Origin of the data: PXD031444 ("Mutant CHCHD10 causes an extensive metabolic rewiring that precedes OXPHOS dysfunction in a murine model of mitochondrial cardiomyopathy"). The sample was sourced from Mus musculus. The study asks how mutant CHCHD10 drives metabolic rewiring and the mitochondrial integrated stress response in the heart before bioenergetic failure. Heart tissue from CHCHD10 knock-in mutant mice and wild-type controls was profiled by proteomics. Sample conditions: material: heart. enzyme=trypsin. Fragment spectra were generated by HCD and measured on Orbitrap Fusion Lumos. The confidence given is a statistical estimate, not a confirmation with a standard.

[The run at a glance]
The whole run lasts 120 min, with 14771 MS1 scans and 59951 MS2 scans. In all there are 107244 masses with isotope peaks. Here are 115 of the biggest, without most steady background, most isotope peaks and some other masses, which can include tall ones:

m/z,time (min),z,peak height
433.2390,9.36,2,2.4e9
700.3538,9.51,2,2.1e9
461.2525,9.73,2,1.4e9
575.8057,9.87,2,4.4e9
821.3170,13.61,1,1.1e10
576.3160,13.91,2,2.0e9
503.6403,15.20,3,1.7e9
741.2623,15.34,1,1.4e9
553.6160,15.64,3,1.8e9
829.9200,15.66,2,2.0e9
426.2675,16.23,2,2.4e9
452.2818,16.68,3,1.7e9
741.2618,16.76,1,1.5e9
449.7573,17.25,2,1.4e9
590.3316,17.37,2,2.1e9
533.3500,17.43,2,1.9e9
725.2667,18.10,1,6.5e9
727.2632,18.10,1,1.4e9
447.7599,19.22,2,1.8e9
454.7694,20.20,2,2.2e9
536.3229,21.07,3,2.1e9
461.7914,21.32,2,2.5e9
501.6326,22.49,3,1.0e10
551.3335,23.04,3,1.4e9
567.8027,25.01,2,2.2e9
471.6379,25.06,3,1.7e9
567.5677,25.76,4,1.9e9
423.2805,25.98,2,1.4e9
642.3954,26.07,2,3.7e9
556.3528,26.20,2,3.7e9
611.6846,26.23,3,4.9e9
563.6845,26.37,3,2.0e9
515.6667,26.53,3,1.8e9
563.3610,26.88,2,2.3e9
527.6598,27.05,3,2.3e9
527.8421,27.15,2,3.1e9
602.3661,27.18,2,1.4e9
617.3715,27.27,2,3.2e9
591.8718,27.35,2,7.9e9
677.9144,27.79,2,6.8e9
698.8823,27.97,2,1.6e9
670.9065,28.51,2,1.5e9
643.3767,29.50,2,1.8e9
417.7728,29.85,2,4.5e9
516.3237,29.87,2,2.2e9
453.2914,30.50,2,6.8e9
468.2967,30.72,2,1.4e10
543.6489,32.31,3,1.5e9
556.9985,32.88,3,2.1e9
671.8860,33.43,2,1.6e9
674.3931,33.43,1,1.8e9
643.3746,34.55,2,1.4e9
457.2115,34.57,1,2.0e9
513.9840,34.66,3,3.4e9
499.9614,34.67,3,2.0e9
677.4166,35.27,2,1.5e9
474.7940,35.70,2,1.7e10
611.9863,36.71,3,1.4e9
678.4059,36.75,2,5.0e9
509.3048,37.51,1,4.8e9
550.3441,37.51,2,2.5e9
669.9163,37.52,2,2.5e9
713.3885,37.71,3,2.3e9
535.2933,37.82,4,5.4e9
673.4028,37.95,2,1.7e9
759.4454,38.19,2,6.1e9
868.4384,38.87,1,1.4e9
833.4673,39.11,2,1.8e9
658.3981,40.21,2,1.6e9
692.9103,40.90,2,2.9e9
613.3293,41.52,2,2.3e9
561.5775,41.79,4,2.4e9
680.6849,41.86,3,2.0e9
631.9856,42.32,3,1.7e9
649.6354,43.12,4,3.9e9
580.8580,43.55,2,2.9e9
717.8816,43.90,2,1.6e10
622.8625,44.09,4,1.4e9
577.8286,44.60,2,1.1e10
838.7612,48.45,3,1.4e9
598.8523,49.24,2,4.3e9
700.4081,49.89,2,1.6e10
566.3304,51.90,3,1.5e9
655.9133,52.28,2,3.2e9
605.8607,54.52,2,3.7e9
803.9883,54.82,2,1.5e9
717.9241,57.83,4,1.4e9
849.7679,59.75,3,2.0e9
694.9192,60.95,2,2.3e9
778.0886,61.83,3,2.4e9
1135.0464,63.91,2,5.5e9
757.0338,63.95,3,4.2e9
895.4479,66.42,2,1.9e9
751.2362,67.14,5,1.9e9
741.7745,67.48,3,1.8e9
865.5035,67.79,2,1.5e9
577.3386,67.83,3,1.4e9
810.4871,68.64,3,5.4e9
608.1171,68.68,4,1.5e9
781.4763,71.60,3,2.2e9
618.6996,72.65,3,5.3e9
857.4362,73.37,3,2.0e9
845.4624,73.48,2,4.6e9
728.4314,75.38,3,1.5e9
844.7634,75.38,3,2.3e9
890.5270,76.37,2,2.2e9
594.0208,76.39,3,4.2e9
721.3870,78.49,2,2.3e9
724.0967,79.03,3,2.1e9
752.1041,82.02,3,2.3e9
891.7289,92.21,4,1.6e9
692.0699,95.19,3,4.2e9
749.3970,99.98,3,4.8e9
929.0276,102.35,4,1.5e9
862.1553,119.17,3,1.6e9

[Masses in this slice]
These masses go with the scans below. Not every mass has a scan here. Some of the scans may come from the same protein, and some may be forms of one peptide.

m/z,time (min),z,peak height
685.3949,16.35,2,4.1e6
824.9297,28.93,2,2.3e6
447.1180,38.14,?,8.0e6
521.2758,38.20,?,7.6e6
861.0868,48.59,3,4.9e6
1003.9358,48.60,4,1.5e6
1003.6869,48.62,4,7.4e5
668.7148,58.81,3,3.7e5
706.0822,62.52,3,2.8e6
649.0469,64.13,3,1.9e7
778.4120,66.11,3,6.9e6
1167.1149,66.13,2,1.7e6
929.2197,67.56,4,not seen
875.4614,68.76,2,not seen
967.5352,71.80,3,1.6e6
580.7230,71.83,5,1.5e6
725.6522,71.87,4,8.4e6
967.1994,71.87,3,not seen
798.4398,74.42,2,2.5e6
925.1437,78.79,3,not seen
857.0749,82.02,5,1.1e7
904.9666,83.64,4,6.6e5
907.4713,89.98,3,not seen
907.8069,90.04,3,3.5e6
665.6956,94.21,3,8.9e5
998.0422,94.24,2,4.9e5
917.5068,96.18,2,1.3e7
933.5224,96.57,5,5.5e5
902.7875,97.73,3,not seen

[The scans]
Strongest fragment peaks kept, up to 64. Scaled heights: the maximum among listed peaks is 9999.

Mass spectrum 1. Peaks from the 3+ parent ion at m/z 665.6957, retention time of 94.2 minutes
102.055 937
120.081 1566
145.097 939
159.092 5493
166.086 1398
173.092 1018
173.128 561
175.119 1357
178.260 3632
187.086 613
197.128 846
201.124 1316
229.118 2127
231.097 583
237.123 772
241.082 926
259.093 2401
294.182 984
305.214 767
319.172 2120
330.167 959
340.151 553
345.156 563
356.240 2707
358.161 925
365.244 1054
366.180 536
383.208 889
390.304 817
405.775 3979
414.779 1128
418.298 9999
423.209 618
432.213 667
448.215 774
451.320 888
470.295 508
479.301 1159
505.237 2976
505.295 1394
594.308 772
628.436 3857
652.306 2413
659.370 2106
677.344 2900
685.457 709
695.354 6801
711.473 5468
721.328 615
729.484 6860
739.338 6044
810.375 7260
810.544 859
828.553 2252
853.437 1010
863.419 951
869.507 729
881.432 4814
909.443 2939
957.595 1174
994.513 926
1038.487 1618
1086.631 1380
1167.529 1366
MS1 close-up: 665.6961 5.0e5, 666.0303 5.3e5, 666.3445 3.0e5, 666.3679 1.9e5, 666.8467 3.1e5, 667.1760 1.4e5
Candidate: [+304.2071]-LPLTVEEVASFGEGSR
Certainty: firm
Source protein: FYVE and coiled-coil domain-containing protein 1 (Fyco1, Q8VDC1)
Annotated peaks: 102.06: imm. E, 120.08: imm. F, 173.13: int(TV-CO), 175.12: y1+, 201.12: int(TV), 229.12: int(VE), 231.10: int(EE-CO), 241.08: int(EE-H2O), 259.09: int(EE), 305.21: whole tag, 319.17: y3+, 330.17: int(TVE), 340.15: int(VEE-H2O), 358.16: int(VEE), 390.30: a1+, 418.30: b1+, 448.22: y4+, 505.24: y5+, 628.44: b3+, 652.31: y6+, 711.47: b4-H2O+, 721.33: y7-H2O+, 729.48: b4+, 739.34: y7+, 810.38: y8+, 810.54: b5-H2O+, 828.55: b5+, 909.44: y9+, 957.60: b6+, 1038.49: y10+, 1086.63: b7+, 1167.53: y11+

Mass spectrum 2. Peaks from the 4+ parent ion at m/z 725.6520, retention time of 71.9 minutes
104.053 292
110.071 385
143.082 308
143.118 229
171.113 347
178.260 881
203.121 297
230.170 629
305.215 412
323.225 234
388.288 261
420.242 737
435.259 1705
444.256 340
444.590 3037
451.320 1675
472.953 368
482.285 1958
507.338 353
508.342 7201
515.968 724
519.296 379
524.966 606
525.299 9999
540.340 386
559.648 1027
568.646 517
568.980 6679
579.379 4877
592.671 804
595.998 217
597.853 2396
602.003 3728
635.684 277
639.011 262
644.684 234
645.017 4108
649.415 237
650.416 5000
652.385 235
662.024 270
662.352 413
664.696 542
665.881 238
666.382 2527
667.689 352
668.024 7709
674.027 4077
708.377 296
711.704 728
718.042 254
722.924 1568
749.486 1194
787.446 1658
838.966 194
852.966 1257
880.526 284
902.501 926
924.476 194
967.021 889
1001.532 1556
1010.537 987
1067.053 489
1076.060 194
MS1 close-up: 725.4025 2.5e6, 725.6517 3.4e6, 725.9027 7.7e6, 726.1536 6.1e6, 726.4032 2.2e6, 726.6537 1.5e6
Candidate: [+304.2071]-DLNK[+304.2071]DHIEMVESMVAAGK[+304.2071]
Certainty: firm
Source protein: Adenosine 5'-monophosphoramidase HINT3 (Hint3, Q9CPS6)
Annotated peaks: 104.05: imm. M, 110.07: imm. H, 143.08: int(AA), 143.12: int(VA-CO), 171.11: int(VA), 305.22: whole tag, 420.24: b1+, 444.59: b6+++, 451.32: y1+, 482.29: b7+++, 508.34: y2+, 525.30: b8+++, 540.34: b4++, 568.98: b9+++, 579.38: y3+, 597.85: b5++, 602.00: b10+++, 645.02: b11+++, 650.42: y4+, 666.38: b6++, 674.03: b12+++, 722.92: b7++, 749.49: y5+, 787.45: b8++, 852.97: b9++, 880.53: y6+, 902.50: b10++, 967.02: b11++, 1001.53: b12-H2O++, 1010.54: b12++, 1067.05: b13-H2O++, 1076.06: b13++

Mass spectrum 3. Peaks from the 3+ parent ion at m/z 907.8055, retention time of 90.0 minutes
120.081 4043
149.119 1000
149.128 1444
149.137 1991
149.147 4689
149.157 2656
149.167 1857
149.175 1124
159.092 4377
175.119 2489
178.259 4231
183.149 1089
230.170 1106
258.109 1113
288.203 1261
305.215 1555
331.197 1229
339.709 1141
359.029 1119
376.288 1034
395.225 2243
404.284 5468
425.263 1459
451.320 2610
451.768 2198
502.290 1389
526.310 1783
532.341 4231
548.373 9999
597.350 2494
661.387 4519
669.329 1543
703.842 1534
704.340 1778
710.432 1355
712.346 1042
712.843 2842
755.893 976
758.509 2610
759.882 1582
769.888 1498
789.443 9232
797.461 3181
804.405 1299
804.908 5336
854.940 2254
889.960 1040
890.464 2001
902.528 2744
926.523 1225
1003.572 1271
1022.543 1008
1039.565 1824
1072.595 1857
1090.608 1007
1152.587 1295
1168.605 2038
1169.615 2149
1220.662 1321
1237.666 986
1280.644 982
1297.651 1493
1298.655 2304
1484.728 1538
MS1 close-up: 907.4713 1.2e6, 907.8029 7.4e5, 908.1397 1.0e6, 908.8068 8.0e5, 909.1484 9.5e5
Candidate: [+304.2071]-VQEQLTSFWEENQSLATHIR at M+1
Certainty: firm
Source protein: Laminin subunit alpha-5 (Lama5, Q61001)
Annotated peaks: 120.08: imm. F, 159.09: imm. W, 175.12: y1+, 258.11: int(QE), 288.20: y2+, 305.22: whole tag, 376.29: a1+, 404.28: b1+, 425.26: y3+, 526.31: y4+, 532.34: b2+, 597.35: y5+, 661.39: b3+, 710.43: y6+, 789.44: b4+, 797.46: y7+, 902.53: b5+, 1003.57: b6+, 1022.54: y9-NH3+, 1039.57: y9+, 1072.60: b7-H2O+, 1090.61: b7+, 1168.61: y10+, 1169.62: y10+ isotope, 1237.67: b8+, 1297.65: y11+, 1298.66: y11+ isotope

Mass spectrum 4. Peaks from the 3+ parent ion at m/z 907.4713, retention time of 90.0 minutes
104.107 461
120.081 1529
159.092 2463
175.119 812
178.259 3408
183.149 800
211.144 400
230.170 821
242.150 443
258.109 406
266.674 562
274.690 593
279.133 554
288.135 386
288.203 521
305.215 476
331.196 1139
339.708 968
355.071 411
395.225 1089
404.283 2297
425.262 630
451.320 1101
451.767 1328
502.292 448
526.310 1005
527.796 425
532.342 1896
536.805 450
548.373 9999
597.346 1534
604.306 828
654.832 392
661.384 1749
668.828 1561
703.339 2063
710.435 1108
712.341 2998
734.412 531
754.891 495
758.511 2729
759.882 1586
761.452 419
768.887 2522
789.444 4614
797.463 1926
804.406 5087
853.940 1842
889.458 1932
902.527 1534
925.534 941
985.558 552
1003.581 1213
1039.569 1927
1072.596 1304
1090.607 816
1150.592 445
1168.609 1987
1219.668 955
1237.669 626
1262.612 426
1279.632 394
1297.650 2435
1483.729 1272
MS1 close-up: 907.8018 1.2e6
Candidate: [+304.2071]-VQEQLTSFWEENQSLATHIR
Certainty: firm
Source protein: Laminin subunit alpha-5 (Lama5, Q61001)
Annotated peaks: 120.08: imm. F, 159.09: imm. W, 175.12: y1+, 242.15: int(QL), 258.11: int(QE), 288.20: y2+, 305.22: whole tag, 404.28: b1+, 425.26: y3+, 526.31: y4+, 532.34: b2+, 597.35: y5+, 661.38: b3+, 710.44: y6+, 761.45: a4+, 789.44: b4+, 797.46: y7+, 902.53: b5+, 985.56: b6-H2O+, 1003.58: b6+, 1039.57: y9+, 1072.60: b7-H2O+, 1090.61: b7+, 1150.59: y10-H2O+, 1168.61: y10+, 1219.67: b8-H2O+, 1237.67: b8+, 1279.63: y11-H2O+, 1297.65: y11+, 1483.73: y12+

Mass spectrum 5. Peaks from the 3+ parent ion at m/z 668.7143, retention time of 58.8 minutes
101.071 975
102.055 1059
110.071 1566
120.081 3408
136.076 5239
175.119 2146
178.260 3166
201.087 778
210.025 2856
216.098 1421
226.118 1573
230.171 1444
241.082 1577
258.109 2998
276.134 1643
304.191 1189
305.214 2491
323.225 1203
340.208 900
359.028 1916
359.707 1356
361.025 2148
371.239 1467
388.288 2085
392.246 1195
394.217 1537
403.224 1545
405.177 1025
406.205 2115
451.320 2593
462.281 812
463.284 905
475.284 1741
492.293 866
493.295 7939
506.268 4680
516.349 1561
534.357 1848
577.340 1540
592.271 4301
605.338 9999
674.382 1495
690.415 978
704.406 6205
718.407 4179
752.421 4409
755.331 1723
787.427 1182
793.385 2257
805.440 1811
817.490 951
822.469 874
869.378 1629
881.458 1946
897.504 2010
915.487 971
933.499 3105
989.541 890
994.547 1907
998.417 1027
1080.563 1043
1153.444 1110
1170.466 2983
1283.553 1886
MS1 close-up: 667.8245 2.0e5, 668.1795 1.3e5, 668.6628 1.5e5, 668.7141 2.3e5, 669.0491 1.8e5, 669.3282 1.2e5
Candidate: K[+304.2071]TYAEILEPFHPVR
Certainty: good
Source protein: NADH dehydrogenase [ubiquinone] 1 subunit C2 (Ndufc2, Q9CQ54)
Annotated peaks: 102.06: imm. E, 110.07: imm. H, 120.08: imm. F, 136.08: imm. Y, 175.12: y1+, 305.21: whole tag, 340.21: b3-H2O++, 371.24: y3+, 516.35: b2-H2O+, 534.36: b2+, 752.42: y6+, 881.46: y7+, 897.50: b5+, 994.55: y8+

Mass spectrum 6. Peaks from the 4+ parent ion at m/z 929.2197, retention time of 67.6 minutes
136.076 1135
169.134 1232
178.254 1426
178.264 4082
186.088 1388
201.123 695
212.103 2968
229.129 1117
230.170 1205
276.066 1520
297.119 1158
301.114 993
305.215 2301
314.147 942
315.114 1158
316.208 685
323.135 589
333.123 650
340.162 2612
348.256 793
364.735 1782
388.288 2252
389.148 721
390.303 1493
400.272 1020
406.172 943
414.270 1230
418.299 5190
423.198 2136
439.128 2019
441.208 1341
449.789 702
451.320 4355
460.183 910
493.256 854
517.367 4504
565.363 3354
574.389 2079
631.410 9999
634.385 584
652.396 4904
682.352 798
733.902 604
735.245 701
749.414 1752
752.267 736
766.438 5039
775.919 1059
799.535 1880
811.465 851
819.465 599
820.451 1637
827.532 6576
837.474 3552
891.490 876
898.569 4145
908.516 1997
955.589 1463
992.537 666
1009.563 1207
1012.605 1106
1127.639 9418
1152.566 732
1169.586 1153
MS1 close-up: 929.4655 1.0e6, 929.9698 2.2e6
Candidate: [+304.2071]-LVGGPVAGGDPNQTIQGQYC[+57.0215]DIC[+57.0215]TAANSNK[+304.2071]
Certainty: firm
Source protein: Laminin subunit alpha-5 (Lama5, Q61001)
Annotated peaks: 136.08: imm. Y, 186.09: int(QG), 212.10: int(PN), 276.07: int(C[+57.0215]D), 301.11: int(AGGD), 305.22: whole tag, 314.15: int(QGQ), 315.11: int(C[+57.0215]TA-H2O), 333.12: int(C[+57.0215]TA), 340.16: int(PNQ), 389.15: int(C[+57.0215]DI), 390.30: a1+, 418.30: b1+, 439.13: int(YC[+57.0215]D), 441.21: int(PNQT), 451.32: y1+, 517.37: b2+, 565.36: y2+, 574.39: b3+, 631.41: b4+, 634.39: y3-H2O+, 652.40: y3+, 682.35: int(PNQTIQ), 749.41: y4-NH3+, 766.44: y4+, 799.54: a6+, 819.47: y5-H2O+, 820.45: y5-NH3+, 827.53: b6+, 837.47: y5+, 891.49: y6-NH3+, 898.57: b7+, 908.52: y6+, 955.59: b8+, 992.54: y7-NH3+, 1009.56: y7+, 1012.61: b9+, 1127.64: b10+, 1152.57: y8-NH3+, 1169.59: y8+

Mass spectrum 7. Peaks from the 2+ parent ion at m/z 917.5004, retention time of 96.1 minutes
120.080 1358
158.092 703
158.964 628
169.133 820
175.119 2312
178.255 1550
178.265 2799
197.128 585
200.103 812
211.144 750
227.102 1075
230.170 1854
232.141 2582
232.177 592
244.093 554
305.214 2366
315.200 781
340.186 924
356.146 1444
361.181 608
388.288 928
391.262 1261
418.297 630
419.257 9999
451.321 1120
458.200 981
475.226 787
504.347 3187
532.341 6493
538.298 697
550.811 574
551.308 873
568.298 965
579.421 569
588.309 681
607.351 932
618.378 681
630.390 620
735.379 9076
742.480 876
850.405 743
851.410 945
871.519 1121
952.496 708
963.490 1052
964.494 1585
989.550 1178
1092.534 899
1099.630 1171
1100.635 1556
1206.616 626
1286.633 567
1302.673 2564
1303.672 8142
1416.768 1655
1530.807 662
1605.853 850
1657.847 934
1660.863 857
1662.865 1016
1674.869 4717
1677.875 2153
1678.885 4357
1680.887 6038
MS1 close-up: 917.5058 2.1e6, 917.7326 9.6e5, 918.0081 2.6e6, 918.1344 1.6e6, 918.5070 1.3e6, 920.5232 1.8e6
Candidate: [+304.2071]-NLPLELDFLNEGR
Certainty: good
Source protein: AarF domain-containing protein kinase 1 (Adck1, Q9D0L4)
Annotated peaks: 120.08: imm. F, 158.09: y1-NH3+, 175.12: y1+, 211.14: int(LP), 232.14: y2+, 244.09: int(NE), 305.21: whole tag, 340.19: int(PLE), 361.18: y3+, 391.26: a1+, 419.26: b1+, 458.20: y4-NH3+, 475.23: y4+, 504.35: a2+, 532.34: b2+, 568.30: int(PLELD), 588.31: y5+, 735.38: y6+, 742.48: b4+, 850.41: y7+, 871.52: b5+, 963.49: y8+, 1092.53: y9+, 1099.63: b7+, 1100.64: b7+ isotope, 1302.67: y11+

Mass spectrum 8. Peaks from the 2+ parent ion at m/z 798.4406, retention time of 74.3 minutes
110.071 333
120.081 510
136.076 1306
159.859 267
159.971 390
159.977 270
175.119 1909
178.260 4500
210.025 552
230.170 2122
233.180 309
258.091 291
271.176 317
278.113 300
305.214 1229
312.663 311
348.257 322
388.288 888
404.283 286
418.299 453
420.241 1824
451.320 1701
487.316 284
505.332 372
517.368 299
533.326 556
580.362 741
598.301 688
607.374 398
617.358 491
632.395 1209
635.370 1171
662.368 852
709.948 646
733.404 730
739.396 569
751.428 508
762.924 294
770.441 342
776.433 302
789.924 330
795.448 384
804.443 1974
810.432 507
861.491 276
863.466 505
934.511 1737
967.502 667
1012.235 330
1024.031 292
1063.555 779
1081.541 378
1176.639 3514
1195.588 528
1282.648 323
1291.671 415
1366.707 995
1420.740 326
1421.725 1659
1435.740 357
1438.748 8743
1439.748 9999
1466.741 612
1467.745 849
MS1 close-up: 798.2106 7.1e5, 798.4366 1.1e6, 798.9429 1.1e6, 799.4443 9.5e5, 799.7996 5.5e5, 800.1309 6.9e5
Candidate: [+304.2071]-DLEAAYNNLLR
Certainty: firm
Source protein: Myocilin (Myoc, O70624)
Annotated peaks: 136.08: imm. Y, 175.12: y1+, 271.18: y2-NH3+, 305.21: whole tag, 420.24: b1+, 505.33: a2+, 533.33: b2+, 662.37: b3+, 733.40: b4+, 789.92: p-NH3++, 804.44: b5+, 863.47: y7+, 934.51: y8+, 967.50: b6+, 1063.56: y9+, 1081.54: b7+, 1176.64: y10+, 1195.59: b8+

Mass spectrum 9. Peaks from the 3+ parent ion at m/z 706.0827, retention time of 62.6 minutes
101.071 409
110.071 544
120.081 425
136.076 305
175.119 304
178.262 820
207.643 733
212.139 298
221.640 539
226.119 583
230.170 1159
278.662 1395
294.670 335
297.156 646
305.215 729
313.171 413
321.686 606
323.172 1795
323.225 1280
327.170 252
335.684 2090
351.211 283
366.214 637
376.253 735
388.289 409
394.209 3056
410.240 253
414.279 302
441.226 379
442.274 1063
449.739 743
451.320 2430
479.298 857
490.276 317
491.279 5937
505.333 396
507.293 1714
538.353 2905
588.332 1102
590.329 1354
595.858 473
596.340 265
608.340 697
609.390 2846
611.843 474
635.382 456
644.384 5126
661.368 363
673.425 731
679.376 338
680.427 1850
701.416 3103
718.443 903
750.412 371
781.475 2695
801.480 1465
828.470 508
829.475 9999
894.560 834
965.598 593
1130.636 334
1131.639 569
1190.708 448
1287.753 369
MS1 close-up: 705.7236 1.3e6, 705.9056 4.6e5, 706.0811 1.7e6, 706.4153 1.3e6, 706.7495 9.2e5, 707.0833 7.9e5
Candidate: [+304.2071]-ADPLQPPQALTAASK[+304.2071]
Certainty: firm
Source protein: Laminin subunit alpha-5 (Lama5, Q61001)
Annotated peaks: 101.07: imm. Q, 226.12: int(QP), 297.16: int(PQA), 305.22: whole tag, 323.17: int(QPP), 376.25: b1+, 394.21: int(PPQA), 410.24: int(PQAL), 451.32: y1+, 491.28: b2+, 507.29: int(PPQAL), 538.35: y2+, 588.33: b3+, 595.86: y9++, 608.34: int(PPQALT), 609.39: y3+, 635.38: y10-H2O++, 644.38: y10++, 661.37: int(PLQPPQ), 673.43: a4+, 680.43: y4+, 701.42: b4+, 781.48: y5+, 801.48: a5+, 829.48: b5+, 894.56: y6+, 965.60: y7+, 1190.71: y9+, 1287.75: y10+

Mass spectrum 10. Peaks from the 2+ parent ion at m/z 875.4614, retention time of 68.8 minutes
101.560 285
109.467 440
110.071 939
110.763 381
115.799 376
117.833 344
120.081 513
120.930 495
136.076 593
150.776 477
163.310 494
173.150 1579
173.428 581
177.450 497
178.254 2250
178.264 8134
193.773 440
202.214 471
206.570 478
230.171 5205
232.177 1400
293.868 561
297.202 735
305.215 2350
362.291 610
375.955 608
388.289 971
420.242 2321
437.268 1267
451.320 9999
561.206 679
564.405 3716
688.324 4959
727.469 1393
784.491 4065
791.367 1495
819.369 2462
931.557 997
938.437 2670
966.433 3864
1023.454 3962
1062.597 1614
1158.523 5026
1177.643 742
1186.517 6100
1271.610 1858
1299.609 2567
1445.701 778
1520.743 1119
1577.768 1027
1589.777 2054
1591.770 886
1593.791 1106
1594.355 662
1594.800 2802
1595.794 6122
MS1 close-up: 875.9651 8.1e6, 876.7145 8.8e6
Candidate: [+304.2071]-DH[+15.9949]DMFGYIK[+304.2071]
Certainty: firm
Source protein: NADH dehydrogenase [ubiquinone] 1 subunit C2 (Ndufc2, Q9CQ54)
Annotated peaks: 110.07: imm. H, 120.08: imm. F, 136.08: imm. Y, 305.22: whole tag, 420.24: b1+, 451.32: y1+, 564.41: y2+, 688.32: b3+, 727.47: y3+, 784.49: y4+, 791.37: a4+, 819.37: b4+, 931.56: y5+, 938.44: a5+, 966.43: b5+, 1023.45: b6+, 1062.60: y6+, 1158.52: a7+, 1186.52: b7+, 1271.61: a8+, 1299.61: b8+

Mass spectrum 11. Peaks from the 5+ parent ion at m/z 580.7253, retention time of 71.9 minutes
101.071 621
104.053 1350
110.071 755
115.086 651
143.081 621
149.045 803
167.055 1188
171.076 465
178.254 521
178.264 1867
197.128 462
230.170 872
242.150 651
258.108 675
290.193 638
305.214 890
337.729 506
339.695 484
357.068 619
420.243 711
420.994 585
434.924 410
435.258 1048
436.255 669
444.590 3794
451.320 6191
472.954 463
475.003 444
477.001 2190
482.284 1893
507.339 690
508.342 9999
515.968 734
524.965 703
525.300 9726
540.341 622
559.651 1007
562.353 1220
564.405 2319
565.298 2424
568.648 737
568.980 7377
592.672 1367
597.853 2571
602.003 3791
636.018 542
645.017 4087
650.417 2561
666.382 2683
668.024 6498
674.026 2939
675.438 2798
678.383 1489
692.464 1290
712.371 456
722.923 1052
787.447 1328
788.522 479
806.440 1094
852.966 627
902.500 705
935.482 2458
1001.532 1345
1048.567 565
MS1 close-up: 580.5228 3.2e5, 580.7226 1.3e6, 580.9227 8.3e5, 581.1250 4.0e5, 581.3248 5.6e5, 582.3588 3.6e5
Same neutral mass as scan 2, in a different charge state and at about the same time. The peaks in common include that scan's b9+++, b10++, b10+++, b11+++, b12+++, y1+, y2+ and y4+.
Candidate: [+304.2071]-DLNK[+304.2071]DHIEMVESMVAAGK[+304.2071]
Certainty: firm
Source protein: Adenosine 5'-monophosphoramidase HINT3 (Hint3, Q9CPS6)
Annotated peaks: 104.05: imm. M, 110.07: imm. H, 115.09: int(AA-CO), 143.08: int(AA), 242.15: int(VAA), 290.19: y3++, 305.21: whole tag, 420.24: b1+, 444.59: b6+++, 451.32: y1+, 482.28: b7+++, 508.34: y2+, 525.30: b8+++, 540.34: b4++, 562.35: y3-NH3+, 568.98: b9+++, 597.85: b5++, 602.00: b10+++, 645.02: b11+++, 650.42: y4+, 666.38: b6++, 674.03: b12+++, 722.92: b7++, 787.45: b8++, 852.97: b9++, 902.50: b10++, 1001.53: b12-H2O++
Likely co-fragmented peptide: [+304.2071]-MELQEIQLK[+304.2071] (3+), giving 564.41: y2+, 565.30: b2+, 678.38: b3+, 692.46: y3+, 806.44: b4+, 935.48: b5+, 1048.57: b6+

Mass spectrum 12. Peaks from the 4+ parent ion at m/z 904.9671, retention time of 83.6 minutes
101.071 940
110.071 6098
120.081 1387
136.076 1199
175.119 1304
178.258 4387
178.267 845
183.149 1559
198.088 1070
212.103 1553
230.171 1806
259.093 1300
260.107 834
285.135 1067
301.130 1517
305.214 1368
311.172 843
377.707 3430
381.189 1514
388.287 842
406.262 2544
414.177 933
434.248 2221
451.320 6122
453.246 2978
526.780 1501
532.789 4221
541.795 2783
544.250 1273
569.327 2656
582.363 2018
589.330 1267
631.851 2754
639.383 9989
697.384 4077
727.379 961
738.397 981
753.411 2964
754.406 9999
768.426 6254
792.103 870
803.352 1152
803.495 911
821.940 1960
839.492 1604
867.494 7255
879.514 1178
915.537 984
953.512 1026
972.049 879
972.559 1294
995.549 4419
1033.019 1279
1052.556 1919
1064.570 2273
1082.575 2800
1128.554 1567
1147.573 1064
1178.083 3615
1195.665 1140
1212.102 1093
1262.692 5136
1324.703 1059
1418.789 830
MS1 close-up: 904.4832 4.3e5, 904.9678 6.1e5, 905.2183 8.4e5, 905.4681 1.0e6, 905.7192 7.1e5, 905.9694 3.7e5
Candidate: [+304.2071]-TYQGLQSLEEVC[+57.0215]VYHSGVPIFHEGMK[+304.2071]
Certainty: firm
Source protein: Cysteine and histidine-rich domain-containing protein 1 (Chordc1, Q9D1P4)
Annotated peaks: 101.07: imm. Q, 110.07: imm. H, 120.08: imm. F, 136.08: imm. Y, 259.09: int(EE), 260.11: int(VC[+57.0215]), 285.14: int(FH), 301.13: int(YH), 305.21: whole tag, 381.19: int(HSGV), 406.26: b1+, 414.18: int(FHE), 451.32: y1+, 453.25: y5++, 526.78: y6++, 569.33: b2+, 582.36: y2+, 631.85: y8++, 639.38: y3+, 697.38: b3+, 753.41: y11++, 754.41: b4+, 768.43: y4+, 821.94: y12++, 839.49: a5+, 867.49: b5+, 995.55: b6+, 1033.02: y15++, 1052.56: y6+, 1064.57: b7-H2O+, 1082.58: b7+, 1128.55: b17++, 1178.08: b18++, 1195.67: b8+, 1262.69: y8+, 1324.70: b9+, 1418.79: y10+

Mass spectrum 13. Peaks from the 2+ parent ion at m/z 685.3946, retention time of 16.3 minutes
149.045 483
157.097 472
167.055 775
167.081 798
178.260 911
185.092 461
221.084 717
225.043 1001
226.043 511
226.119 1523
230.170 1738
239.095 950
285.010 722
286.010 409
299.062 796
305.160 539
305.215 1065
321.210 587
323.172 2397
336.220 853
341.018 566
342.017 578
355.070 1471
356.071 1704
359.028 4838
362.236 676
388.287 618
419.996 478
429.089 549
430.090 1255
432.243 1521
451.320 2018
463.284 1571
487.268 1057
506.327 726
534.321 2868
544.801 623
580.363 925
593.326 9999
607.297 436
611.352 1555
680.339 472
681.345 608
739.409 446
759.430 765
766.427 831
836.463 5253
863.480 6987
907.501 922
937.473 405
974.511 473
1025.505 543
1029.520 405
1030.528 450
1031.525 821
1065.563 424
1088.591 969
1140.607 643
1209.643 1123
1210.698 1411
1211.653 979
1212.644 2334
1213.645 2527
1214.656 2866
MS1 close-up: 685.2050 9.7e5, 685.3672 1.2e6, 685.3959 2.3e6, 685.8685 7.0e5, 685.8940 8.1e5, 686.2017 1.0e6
Candidate: [+304.2071]-GTAPQC[+57.0215]K[+304.2071]
Certainty: firm
Source protein: C4b-binding protein (C4bpa, P08607)
Annotated peaks: 305.22: whole tag, 362.24: b1+, 451.32: y1+, 463.28: b2+, 506.33: a3+, 534.32: b3+, 611.35: y2+, 739.41: y3+, 759.43: b5+, 836.46: y4+, 907.50: y5+

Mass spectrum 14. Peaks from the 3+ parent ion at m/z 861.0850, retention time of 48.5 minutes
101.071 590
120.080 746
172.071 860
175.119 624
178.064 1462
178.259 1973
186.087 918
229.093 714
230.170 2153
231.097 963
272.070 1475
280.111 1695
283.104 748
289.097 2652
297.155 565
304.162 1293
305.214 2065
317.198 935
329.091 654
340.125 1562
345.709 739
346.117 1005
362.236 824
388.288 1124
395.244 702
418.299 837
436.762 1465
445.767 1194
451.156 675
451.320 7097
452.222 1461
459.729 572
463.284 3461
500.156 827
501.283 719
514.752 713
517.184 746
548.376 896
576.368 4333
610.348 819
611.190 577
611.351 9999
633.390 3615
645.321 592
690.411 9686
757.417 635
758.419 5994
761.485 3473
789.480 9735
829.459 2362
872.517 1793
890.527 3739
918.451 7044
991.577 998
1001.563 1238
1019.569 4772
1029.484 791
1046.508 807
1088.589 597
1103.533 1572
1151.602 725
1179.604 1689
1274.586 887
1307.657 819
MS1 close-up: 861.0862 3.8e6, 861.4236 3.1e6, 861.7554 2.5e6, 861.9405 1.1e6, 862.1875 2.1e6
Candidate: [+304.2071]-GTLGGVTEC[+57.0215]QGNGQC[+57.0215]FC[+57.0215]K[+304.2071]
Certainty: firm
Source protein: Laminin subunit alpha-5 (Lama5, Q61001)
Annotated peaks: 101.07: imm. Q, 120.08: imm. F, 172.07: int(GN), 186.09: int(QG), 229.09: int(GNG), 231.10: int(TE), 289.10: int(C[+57.0215]Q), 305.21: whole tag, 346.12: int(C[+57.0215]QG), 362.24: b1+, 451.32: y1+, 459.73: y4++, 463.28: b2+, 548.38: a3+, 576.37: b3+, 611.35: y2+, 633.39: b4+, 690.41: b5+, 758.42: y3+, 761.49: a6+, 789.48: b6+, 872.52: b7-H2O+, 890.53: b7+, 918.45: y4+, 991.58: a8+, 1001.56: b8-H2O+, 1019.57: b8+, 1029.48: y5-NH3+, 1046.51: y5+, 1103.53: y6+, 1151.60: a9+, 1179.60: b9+, 1274.59: y8+, 1307.66: b10+

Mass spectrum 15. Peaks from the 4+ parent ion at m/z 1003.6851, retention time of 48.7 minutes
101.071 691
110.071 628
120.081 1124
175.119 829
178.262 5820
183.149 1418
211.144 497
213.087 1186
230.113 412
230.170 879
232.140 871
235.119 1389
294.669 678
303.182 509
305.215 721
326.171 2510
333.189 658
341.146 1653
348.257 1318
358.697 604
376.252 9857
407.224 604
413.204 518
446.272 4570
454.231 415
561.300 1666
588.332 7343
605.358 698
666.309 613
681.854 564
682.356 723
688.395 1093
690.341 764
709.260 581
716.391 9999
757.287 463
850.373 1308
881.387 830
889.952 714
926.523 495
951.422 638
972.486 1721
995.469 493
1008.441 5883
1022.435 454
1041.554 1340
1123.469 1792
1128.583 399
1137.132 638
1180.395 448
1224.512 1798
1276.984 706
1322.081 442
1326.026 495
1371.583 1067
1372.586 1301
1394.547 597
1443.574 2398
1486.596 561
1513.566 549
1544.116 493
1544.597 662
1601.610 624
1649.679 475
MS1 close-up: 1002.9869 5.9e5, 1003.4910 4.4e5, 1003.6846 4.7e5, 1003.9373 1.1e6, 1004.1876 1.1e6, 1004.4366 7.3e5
Candidate: [+304.2071]-APDQPLDSPHVC[+57.0215]RPC[+57.0215]DC[+57.0215]ESDFTDGTC[+57.0215]EDLTGR
Certainty: firm
Source protein: Laminin subunit alpha-5 (Lama5, Q61001)
Annotated peaks: 101.07: imm. Q, 110.07: imm. H, 120.08: imm. F, 175.12: y1+, 183.15: int(PL-CO), 211.14: int(PL), 213.09: int(PD), 232.14: y2+, 235.12: int(PH), 305.22: whole tag, 326.17: int(PLD), 333.19: y3+, 341.15: int(PDQ), 348.26: a1+, 376.25: b1+, 413.20: int(PLDS), 446.27: y4+, 454.23: int(DQPL), 561.30: y5+, 588.33: b3+, 666.31: int(PDQPLD), 681.85: b10++, 682.36: b10++ isotope, 688.40: a4+, 690.34: y6+, 716.39: b4+, 850.37: y7+, 926.52: b6+, 951.42: y8+, 1008.44: y9+, 1041.55: b7+, 1123.47: y10+, 1128.58: b8+, 1224.51: y11+, 1371.58: y12+, 1372.59: y12+ isotope

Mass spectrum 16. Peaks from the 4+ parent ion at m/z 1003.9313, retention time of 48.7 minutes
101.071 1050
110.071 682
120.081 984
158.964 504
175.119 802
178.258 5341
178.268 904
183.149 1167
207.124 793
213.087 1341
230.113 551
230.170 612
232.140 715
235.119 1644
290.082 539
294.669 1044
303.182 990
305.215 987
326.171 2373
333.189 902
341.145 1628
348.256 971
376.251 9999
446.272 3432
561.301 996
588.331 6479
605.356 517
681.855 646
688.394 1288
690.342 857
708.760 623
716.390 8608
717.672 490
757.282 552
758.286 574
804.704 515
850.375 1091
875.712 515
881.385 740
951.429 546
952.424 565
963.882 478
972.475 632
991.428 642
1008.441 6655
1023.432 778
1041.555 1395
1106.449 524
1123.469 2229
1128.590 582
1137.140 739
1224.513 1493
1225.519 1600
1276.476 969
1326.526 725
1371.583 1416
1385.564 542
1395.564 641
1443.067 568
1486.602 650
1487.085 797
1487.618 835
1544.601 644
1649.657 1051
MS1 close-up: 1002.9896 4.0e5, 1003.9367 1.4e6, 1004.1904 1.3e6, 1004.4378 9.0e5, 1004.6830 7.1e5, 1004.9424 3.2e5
Against scan 15, this peptide measures about 0.98 Da heavier. The peaks in common include that scan's y5+, y6+, y7+, y8+, y9+, y10+, y11+ and y12+.
Candidate: [+304.2071]-APDQPLDSPHVC[+57.0215]R[+0.9840]PC[+57.0215]DC[+57.0215]ESDFTDGTC[+57.0215]EDLTGR
Certainty: fair
Source protein: Laminin subunit alpha-5 (Lama5, Q61001), if the peptide is right
Annotated peaks: 101.07: imm. Q, 110.07: imm. H, 120.08: imm. F, 175.12: y1+, 207.12: int(PH-CO), 213.09: int(PD), 232.14: y2+, 235.12: int(PH), 290.08: int(C[+57.0215]E), 305.22: whole tag, 326.17: int(PLD), 333.19: y3+, 341.15: int(PDQ), 348.26: a1+, 376.25: b1+, 446.27: y4+, 561.30: y5+, 588.33: b3+, 681.86: b10++, 688.39: a4+, 690.34: y6+, 716.39: b4+, 717.67: b16+++, 850.38: y7+, 881.39: b20+++, 951.43: y8+, 1008.44: y9+, 1041.56: b7+, 1106.45: y10-NH3+, 1123.47: y10+, 1128.59: b8+, 1224.51: y11+, 1225.52: y11+ isotope, 1276.48: y21++, 1371.58: y12+, 1443.07: y24++, 1486.60: y13+, 1487.62: y13+ isotope

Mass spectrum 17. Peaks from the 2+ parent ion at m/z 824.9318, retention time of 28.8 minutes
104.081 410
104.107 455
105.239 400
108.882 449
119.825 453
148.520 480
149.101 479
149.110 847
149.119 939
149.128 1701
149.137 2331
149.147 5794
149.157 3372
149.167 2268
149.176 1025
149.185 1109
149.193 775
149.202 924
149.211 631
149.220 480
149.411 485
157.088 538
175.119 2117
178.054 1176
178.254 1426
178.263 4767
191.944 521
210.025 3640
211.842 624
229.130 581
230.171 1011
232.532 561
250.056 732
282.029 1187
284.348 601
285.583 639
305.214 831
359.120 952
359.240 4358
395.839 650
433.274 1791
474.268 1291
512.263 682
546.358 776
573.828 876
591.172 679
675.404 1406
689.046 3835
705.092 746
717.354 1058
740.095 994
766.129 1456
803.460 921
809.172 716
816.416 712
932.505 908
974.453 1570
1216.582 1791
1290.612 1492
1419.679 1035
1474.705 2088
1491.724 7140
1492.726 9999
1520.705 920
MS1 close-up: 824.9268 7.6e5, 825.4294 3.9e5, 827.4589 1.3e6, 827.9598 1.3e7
Candidate: [+304.2071]-QLEQENEDLAR
Certainty: firm
Source protein: Myocilin (Myoc, O70624)
Annotated peaks: 175.12: y1+, 229.13: y2-NH3+, 305.21: whole tag, 359.12: int(NED), 359.24: y3+, 433.27: b1+, 474.27: y4+, 546.36: b2+, 675.40: b3+, 717.35: y6+, 803.46: b4+, 816.42: p-NH3++, 932.51: b5+, 974.45: y8+, 1216.58: y10+, 1290.61: b8+

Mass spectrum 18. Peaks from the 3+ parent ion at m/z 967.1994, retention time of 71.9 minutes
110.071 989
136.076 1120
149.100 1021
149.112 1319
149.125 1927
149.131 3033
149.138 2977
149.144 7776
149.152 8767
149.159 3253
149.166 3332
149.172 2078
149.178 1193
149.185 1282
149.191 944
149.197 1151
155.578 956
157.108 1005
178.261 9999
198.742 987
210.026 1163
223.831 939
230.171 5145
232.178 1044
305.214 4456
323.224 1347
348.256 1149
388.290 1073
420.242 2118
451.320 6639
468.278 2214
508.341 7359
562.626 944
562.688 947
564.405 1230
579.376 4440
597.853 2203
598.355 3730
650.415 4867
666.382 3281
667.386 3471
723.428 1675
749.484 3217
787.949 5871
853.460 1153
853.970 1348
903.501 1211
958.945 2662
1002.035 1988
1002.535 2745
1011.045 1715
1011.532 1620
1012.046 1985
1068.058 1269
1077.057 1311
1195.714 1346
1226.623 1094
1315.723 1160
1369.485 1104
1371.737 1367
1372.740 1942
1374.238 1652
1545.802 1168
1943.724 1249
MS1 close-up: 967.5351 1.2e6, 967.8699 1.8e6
The same neutral mass as scan 2, in a different charge state and at about the same time. Recurring here: scan 2's b1+, b5++, b6++, y1+, y2+, y3+, y4+ and y5+.
Candidate: [+304.2071]-DLNK[+304.2071]DHIEMVESMVAAGK[+304.2071]
Certainty: good
Source protein: Adenosine 5'-monophosphoramidase HINT3 (Hint3, Q9CPS6)
Annotated peaks: 110.07: imm. H, 305.21: whole tag, 420.24: b1+, 451.32: y1+, 508.34: y2+, 579.38: y3+, 597.85: b5++, 650.42: y4+, 666.38: b6++, 749.48: y5+

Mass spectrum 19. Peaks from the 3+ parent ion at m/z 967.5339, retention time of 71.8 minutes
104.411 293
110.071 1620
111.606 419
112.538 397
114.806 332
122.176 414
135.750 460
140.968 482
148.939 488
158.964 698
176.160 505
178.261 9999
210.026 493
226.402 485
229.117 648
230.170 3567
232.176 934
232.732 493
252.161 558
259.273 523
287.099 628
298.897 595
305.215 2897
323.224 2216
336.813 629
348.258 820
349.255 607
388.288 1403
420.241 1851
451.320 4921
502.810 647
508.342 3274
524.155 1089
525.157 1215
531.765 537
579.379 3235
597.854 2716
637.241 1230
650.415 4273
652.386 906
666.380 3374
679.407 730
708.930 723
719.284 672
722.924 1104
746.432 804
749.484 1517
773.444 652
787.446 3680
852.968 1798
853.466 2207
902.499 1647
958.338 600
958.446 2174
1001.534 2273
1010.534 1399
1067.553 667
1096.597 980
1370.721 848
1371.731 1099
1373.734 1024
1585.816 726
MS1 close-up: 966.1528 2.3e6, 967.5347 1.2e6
Candidate: [+304.2071]-DLNK[+304.2071]DHIEMVESMVAAGK[+304.2071] at M+1
Certainty: firm
Source protein: Adenosine 5'-monophosphoramidase HINT3 (Hint3, Q9CPS6)
Annotated peaks: 110.07: imm. H, 229.12: int(VE), 305.22: whole tag, 420.24: b1+, 451.32: y1+, 508.34: y2+, 579.38: y3+, 597.85: b5++, 650.42: y4+, 666.38: b6++, 722.92: b7++, 749.48: y5+, 787.45: b8++, 852.97: b9++, 853.47: b9++ isotope, 902.50: b10++, 1001.53: b12-H2O++, 1010.53: b12++, 1067.55: b13-NH3++, 1096.60: y8+

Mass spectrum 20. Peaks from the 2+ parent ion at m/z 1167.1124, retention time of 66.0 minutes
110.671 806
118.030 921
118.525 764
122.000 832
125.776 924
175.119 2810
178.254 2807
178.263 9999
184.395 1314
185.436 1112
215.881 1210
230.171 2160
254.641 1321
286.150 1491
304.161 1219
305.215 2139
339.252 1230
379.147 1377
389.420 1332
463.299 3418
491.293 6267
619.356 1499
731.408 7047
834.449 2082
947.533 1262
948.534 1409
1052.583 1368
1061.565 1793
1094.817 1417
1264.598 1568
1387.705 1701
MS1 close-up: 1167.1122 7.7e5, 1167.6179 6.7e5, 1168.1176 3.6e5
Candidate: [+304.2071]-WQSQLGGLQGQDLSQVER
Certainty: good
Source protein: Laminin subunit alpha-5 (Lama5, Q61001)
Annotated peaks: 175.12: y1+, 286.15: y2-H2O+, 304.16: y2+, 305.22: whole tag, 463.30: a1+, 491.29: b1+, 619.36: b2+, 731.41: y6+, 834.45: b4+, 947.53: b5+, 948.53: b5+ isotope, 1061.57: b7+

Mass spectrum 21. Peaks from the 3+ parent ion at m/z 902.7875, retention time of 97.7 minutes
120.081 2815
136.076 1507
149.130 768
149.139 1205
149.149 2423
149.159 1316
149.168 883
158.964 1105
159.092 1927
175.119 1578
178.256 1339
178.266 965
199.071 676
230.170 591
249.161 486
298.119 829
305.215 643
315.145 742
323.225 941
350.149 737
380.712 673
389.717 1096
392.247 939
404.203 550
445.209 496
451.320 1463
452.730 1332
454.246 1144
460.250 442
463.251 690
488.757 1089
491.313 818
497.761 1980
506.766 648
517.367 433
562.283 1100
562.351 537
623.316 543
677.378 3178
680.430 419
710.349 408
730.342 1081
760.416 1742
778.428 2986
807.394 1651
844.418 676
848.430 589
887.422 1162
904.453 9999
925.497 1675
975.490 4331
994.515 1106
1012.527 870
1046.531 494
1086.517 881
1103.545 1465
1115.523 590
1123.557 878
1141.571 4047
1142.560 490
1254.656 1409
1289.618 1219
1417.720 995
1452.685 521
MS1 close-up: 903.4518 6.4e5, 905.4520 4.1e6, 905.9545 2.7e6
Candidate: [+304.2071]-SVADTFSELYWQAPPSYLGDR
Certainty: firm
Source protein: Laminin subunit alpha-5 (Lama5, Q61001)
Annotated peaks: 120.08: imm. F, 136.08: imm. Y, 159.09: imm. W, 175.12: y1+, 305.22: whole tag, 315.15: int(WQ), 350.15: int(YW), 392.25: b1+, 404.20: y7++, 445.21: int(PPSY), 452.73: y8++, 460.25: y4+, 491.31: b2+, 562.35: b3+, 623.32: y5+, 677.38: b4+, 710.35: y6+, 760.42: b5-H2O+, 778.43: b5+, 807.39: y7+, 887.42: y8-NH3+, 904.45: y8+, 925.50: b6+, 975.49: y9+, 994.52: b7-H2O+, 1012.53: b7+, 1086.52: y10-NH3+, 1103.55: y10+, 1123.56: b8-H2O+, 1141.57: b8+, 1254.66: b9+, 1289.62: y11+, 1417.72: b10+, 1452.69: y12+

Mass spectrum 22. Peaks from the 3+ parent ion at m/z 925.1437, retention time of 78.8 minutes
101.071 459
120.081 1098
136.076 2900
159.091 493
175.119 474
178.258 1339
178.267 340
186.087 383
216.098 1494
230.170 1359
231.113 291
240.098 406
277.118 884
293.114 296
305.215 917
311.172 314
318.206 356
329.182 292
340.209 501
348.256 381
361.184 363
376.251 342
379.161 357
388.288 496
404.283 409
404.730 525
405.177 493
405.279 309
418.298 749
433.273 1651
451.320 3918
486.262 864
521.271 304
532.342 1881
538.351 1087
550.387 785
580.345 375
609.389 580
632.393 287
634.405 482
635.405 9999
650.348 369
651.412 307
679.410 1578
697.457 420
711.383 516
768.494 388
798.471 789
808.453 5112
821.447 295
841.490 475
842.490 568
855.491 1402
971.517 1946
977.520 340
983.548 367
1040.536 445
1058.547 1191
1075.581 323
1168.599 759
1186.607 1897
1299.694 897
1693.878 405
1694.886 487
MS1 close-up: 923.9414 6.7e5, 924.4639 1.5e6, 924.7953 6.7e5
Candidate: [+304.2071]-QVFEYSQISQFEQGYPSK[+304.2071]
Certainty: good
Source protein: Myocilin (Myoc, O70624)
Annotated peaks: 101.07: imm. Q, 120.08: imm. F, 136.08: imm. Y, 186.09: int(QG), 216.10: int(SQ), 277.12: int(FE), 293.11: int(EY), 305.22: whole tag, 311.17: int(SQI-H2O), 318.21: y3++, 329.18: int(SQI), 379.16: int(YSQ), 405.18: int(QFE), 405.28: a1+, 433.27: b1+, 451.32: y1+, 532.34: b2+, 538.35: y2+, 635.41: y3+, 651.41: a3+, 679.41: b3+, 798.47: y4+, 808.45: b4+, 855.49: y5+, 971.52: b5+, 983.55: y6+, 1040.54: b6-H2O+, 1058.55: b6+, 1168.60: b7-H2O+, 1186.61: b7+, 1299.69: b8+

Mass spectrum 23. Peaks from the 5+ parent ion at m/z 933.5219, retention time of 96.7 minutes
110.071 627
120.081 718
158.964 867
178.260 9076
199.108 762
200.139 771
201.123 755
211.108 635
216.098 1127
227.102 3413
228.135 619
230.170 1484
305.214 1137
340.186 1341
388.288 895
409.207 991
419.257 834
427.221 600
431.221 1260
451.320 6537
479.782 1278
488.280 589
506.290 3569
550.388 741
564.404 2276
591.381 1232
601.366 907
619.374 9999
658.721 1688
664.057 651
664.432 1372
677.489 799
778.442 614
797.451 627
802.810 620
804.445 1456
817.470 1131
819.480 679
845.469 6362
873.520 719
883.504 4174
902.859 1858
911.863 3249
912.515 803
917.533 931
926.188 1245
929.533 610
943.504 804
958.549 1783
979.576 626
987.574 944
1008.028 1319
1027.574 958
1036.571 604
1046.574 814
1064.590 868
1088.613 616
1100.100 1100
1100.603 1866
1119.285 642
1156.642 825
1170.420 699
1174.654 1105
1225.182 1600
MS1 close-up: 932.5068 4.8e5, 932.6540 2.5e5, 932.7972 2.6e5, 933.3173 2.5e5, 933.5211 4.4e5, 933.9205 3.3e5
Candidate: [+304.2071]-NSLPELSQVEANSTLLNVHIVFEGEK[+304.2071]EFHQNVK[+304.2071] at M+1
Certainty: fair
Also possible: [+304.2071]-NSLPELSQVEAN[+0.9840]STLLNVHIVFEGEK[+304.2071]EFHQNVK[+304.2071] (speculative); [+304.2071]-NSLPELSQVEANSTLLN[+0.9840]VHIVFEGEK[+304.2071]EFHQNVK[+304.2071] (speculative)
The 1 Da shift has two readings: isotope or deamidation.
Source protein: Cysteine and histidine-rich domain-containing protein 1 (Chordc1, Q9D1P4)
Annotated peaks, taking the likeliest candidate: 110.07: imm. H, 120.08: imm. F, 199.11: int(PE-CO), 200.14: int(QV-CO), 201.12: int(SL), 216.10: int(SQ), 227.10: int(PE), 228.14: int(QV), 305.21: whole tag, 340.19: int(LPE), 419.26: b1+, 427.22: int(SLPE), 451.32: y1+, 488.28: b2-H2O+, 506.29: b2+, 550.39: y2+, 591.38: a3+, 601.37: b3-H2O+, 619.37: b3+, 664.43: y3+, 817.47: a5+, 819.48: y8++, 845.47: b5+, 912.52: y10++, 958.55: b6+, 1027.57: b7-H2O+, 1100.10: y13++, 1100.60: y13++ isotope, 1156.64: y14++, 1225.18: y15++

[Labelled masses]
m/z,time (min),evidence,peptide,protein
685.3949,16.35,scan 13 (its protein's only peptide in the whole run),[+304.2071]-GTAPQC[+57.0215]K[+304.2071],C4bpa (rests on one peptide)
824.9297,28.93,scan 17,[+304.2071]-QLEQENEDLAR,Myoc
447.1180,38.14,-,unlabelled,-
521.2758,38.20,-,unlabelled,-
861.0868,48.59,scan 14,[+304.2071]-GTLGGVTEC[+57.0215]QGNGQC[+57.0215]FC[+57.0215]K[+304.2071],Lama5
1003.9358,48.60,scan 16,[+304.2071]-APDQPLDSPHVC[+57.0215]R[+0.9840]PC[+57.0215]DC[+57.0215]ESDFTDGTC[+57.0215]EDLTGR (uncertain),"Lama5, if the peptide is right"
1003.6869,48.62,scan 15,[+304.2071]-APDQPLDSPHVC[+57.0215]RPC[+57.0215]DC[+57.0215]ESDFTDGTC[+57.0215]EDLTGR,Lama5
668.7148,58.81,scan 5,K[+304.2071]TYAEILEPFHPVR,Ndufc2
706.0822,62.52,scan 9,[+304.2071]-ADPLQPPQALTAASK[+304.2071],Lama5
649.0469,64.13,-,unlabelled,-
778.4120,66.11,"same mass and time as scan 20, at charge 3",[+304.2071]-WQSQLGGLQGQDLSQVER,Lama5
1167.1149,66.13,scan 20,[+304.2071]-WQSQLGGLQGQDLSQVER,Lama5
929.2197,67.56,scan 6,[+304.2071]-LVGGPVAGGDPNQTIQGQYC[+57.0215]DIC[+57.0215]TAANSNK[+304.2071],Lama5
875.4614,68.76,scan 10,[+304.2071]-DH[+15.9949]DMFGYIK[+304.2071],Ndufc2
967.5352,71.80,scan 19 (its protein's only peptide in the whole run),[+304.2071]-DLNK[+304.2071]DHIEMVESMVAAGK[+304.2071] at M+1,Hint3 (rests on one peptide)
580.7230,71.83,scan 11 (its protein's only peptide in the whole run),[+304.2071]-DLNK[+304.2071]DHIEMVESMVAAGK[+304.2071],Hint3 (rests on one peptide)
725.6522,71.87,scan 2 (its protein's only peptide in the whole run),[+304.2071]-DLNK[+304.2071]DHIEMVESMVAAGK[+304.2071],Hint3 (rests on one peptide)
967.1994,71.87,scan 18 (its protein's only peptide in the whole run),[+304.2071]-DLNK[+304.2071]DHIEMVESMVAAGK[+304.2071],Hint3 (rests on one peptide)
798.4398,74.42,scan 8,[+304.2071]-DLEAAYNNLLR,Myoc
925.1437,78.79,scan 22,[+304.2071]-QVFEYSQISQFEQGYPSK[+304.2071],Myoc
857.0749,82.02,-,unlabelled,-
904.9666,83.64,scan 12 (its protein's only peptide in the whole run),[+304.2071]-TYQGLQSLEEVC[+57.0215]VYHSGVPIFHEGMK[+304.2071],Chordc1 (rests on one peptide)
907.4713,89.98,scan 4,[+304.2071]-VQEQLTSFWEENQSLATHIR,Lama5
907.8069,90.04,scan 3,[+304.2071]-VQEQLTSFWEENQSLATHIR at M+1,Lama5
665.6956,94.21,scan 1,[+304.2071]-LPLTVEEVASFGEGSR,Fyco1
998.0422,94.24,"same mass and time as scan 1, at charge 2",[+304.2071]-LPLTVEEVASFGEGSR,Fyco1
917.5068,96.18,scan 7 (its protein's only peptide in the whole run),[+304.2071]-NLPLELDFLNEGR,Adck1 (rests on one peptide)
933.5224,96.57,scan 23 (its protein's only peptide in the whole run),[+304.2071]-NSLPELSQVEANSTLLNVHIVFEGEK[+304.2071]EFHQNVK[+304.2071] at M+1 (uncertain),Chordc1 (rests on one peptide)
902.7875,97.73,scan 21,[+304.2071]-SVADTFSELYWQAPPSYLGDR,Lama5

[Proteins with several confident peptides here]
- Scans 3, 4, 6, 9, 14, 15, 20 and 21: 7 peptides of Laminin subunit alpha-5 (Lama5, Q61001). These scans cover residues 89-118, 420-451, 788-805, 1685-1705, 2354-2373, 2662-2679 and 3015-3029 of its 3718 residues. Scan 16 may belong here too.
- Scans 5 and 10: 2 peptides of NADH dehydrogenase [ubiquinone] 1 subunit C2 (Ndufc2, Q9CQ54). These scans cover residues 87-95 and 107-120 of its 120 residues.
- Scans 8, 17 and 22: 3 peptides of Myocilin (Myoc, O70624). These scans cover residues 123-133, 144-154 and 283-300 of its 490 residues.
- Scans 12 and 23: 2 peptides of Cysteine and histidine-rich domain-containing protein 1 (Chordc1, Q9D1P4). These scans cover residues 165-190 and 249-281 of its 331 residues.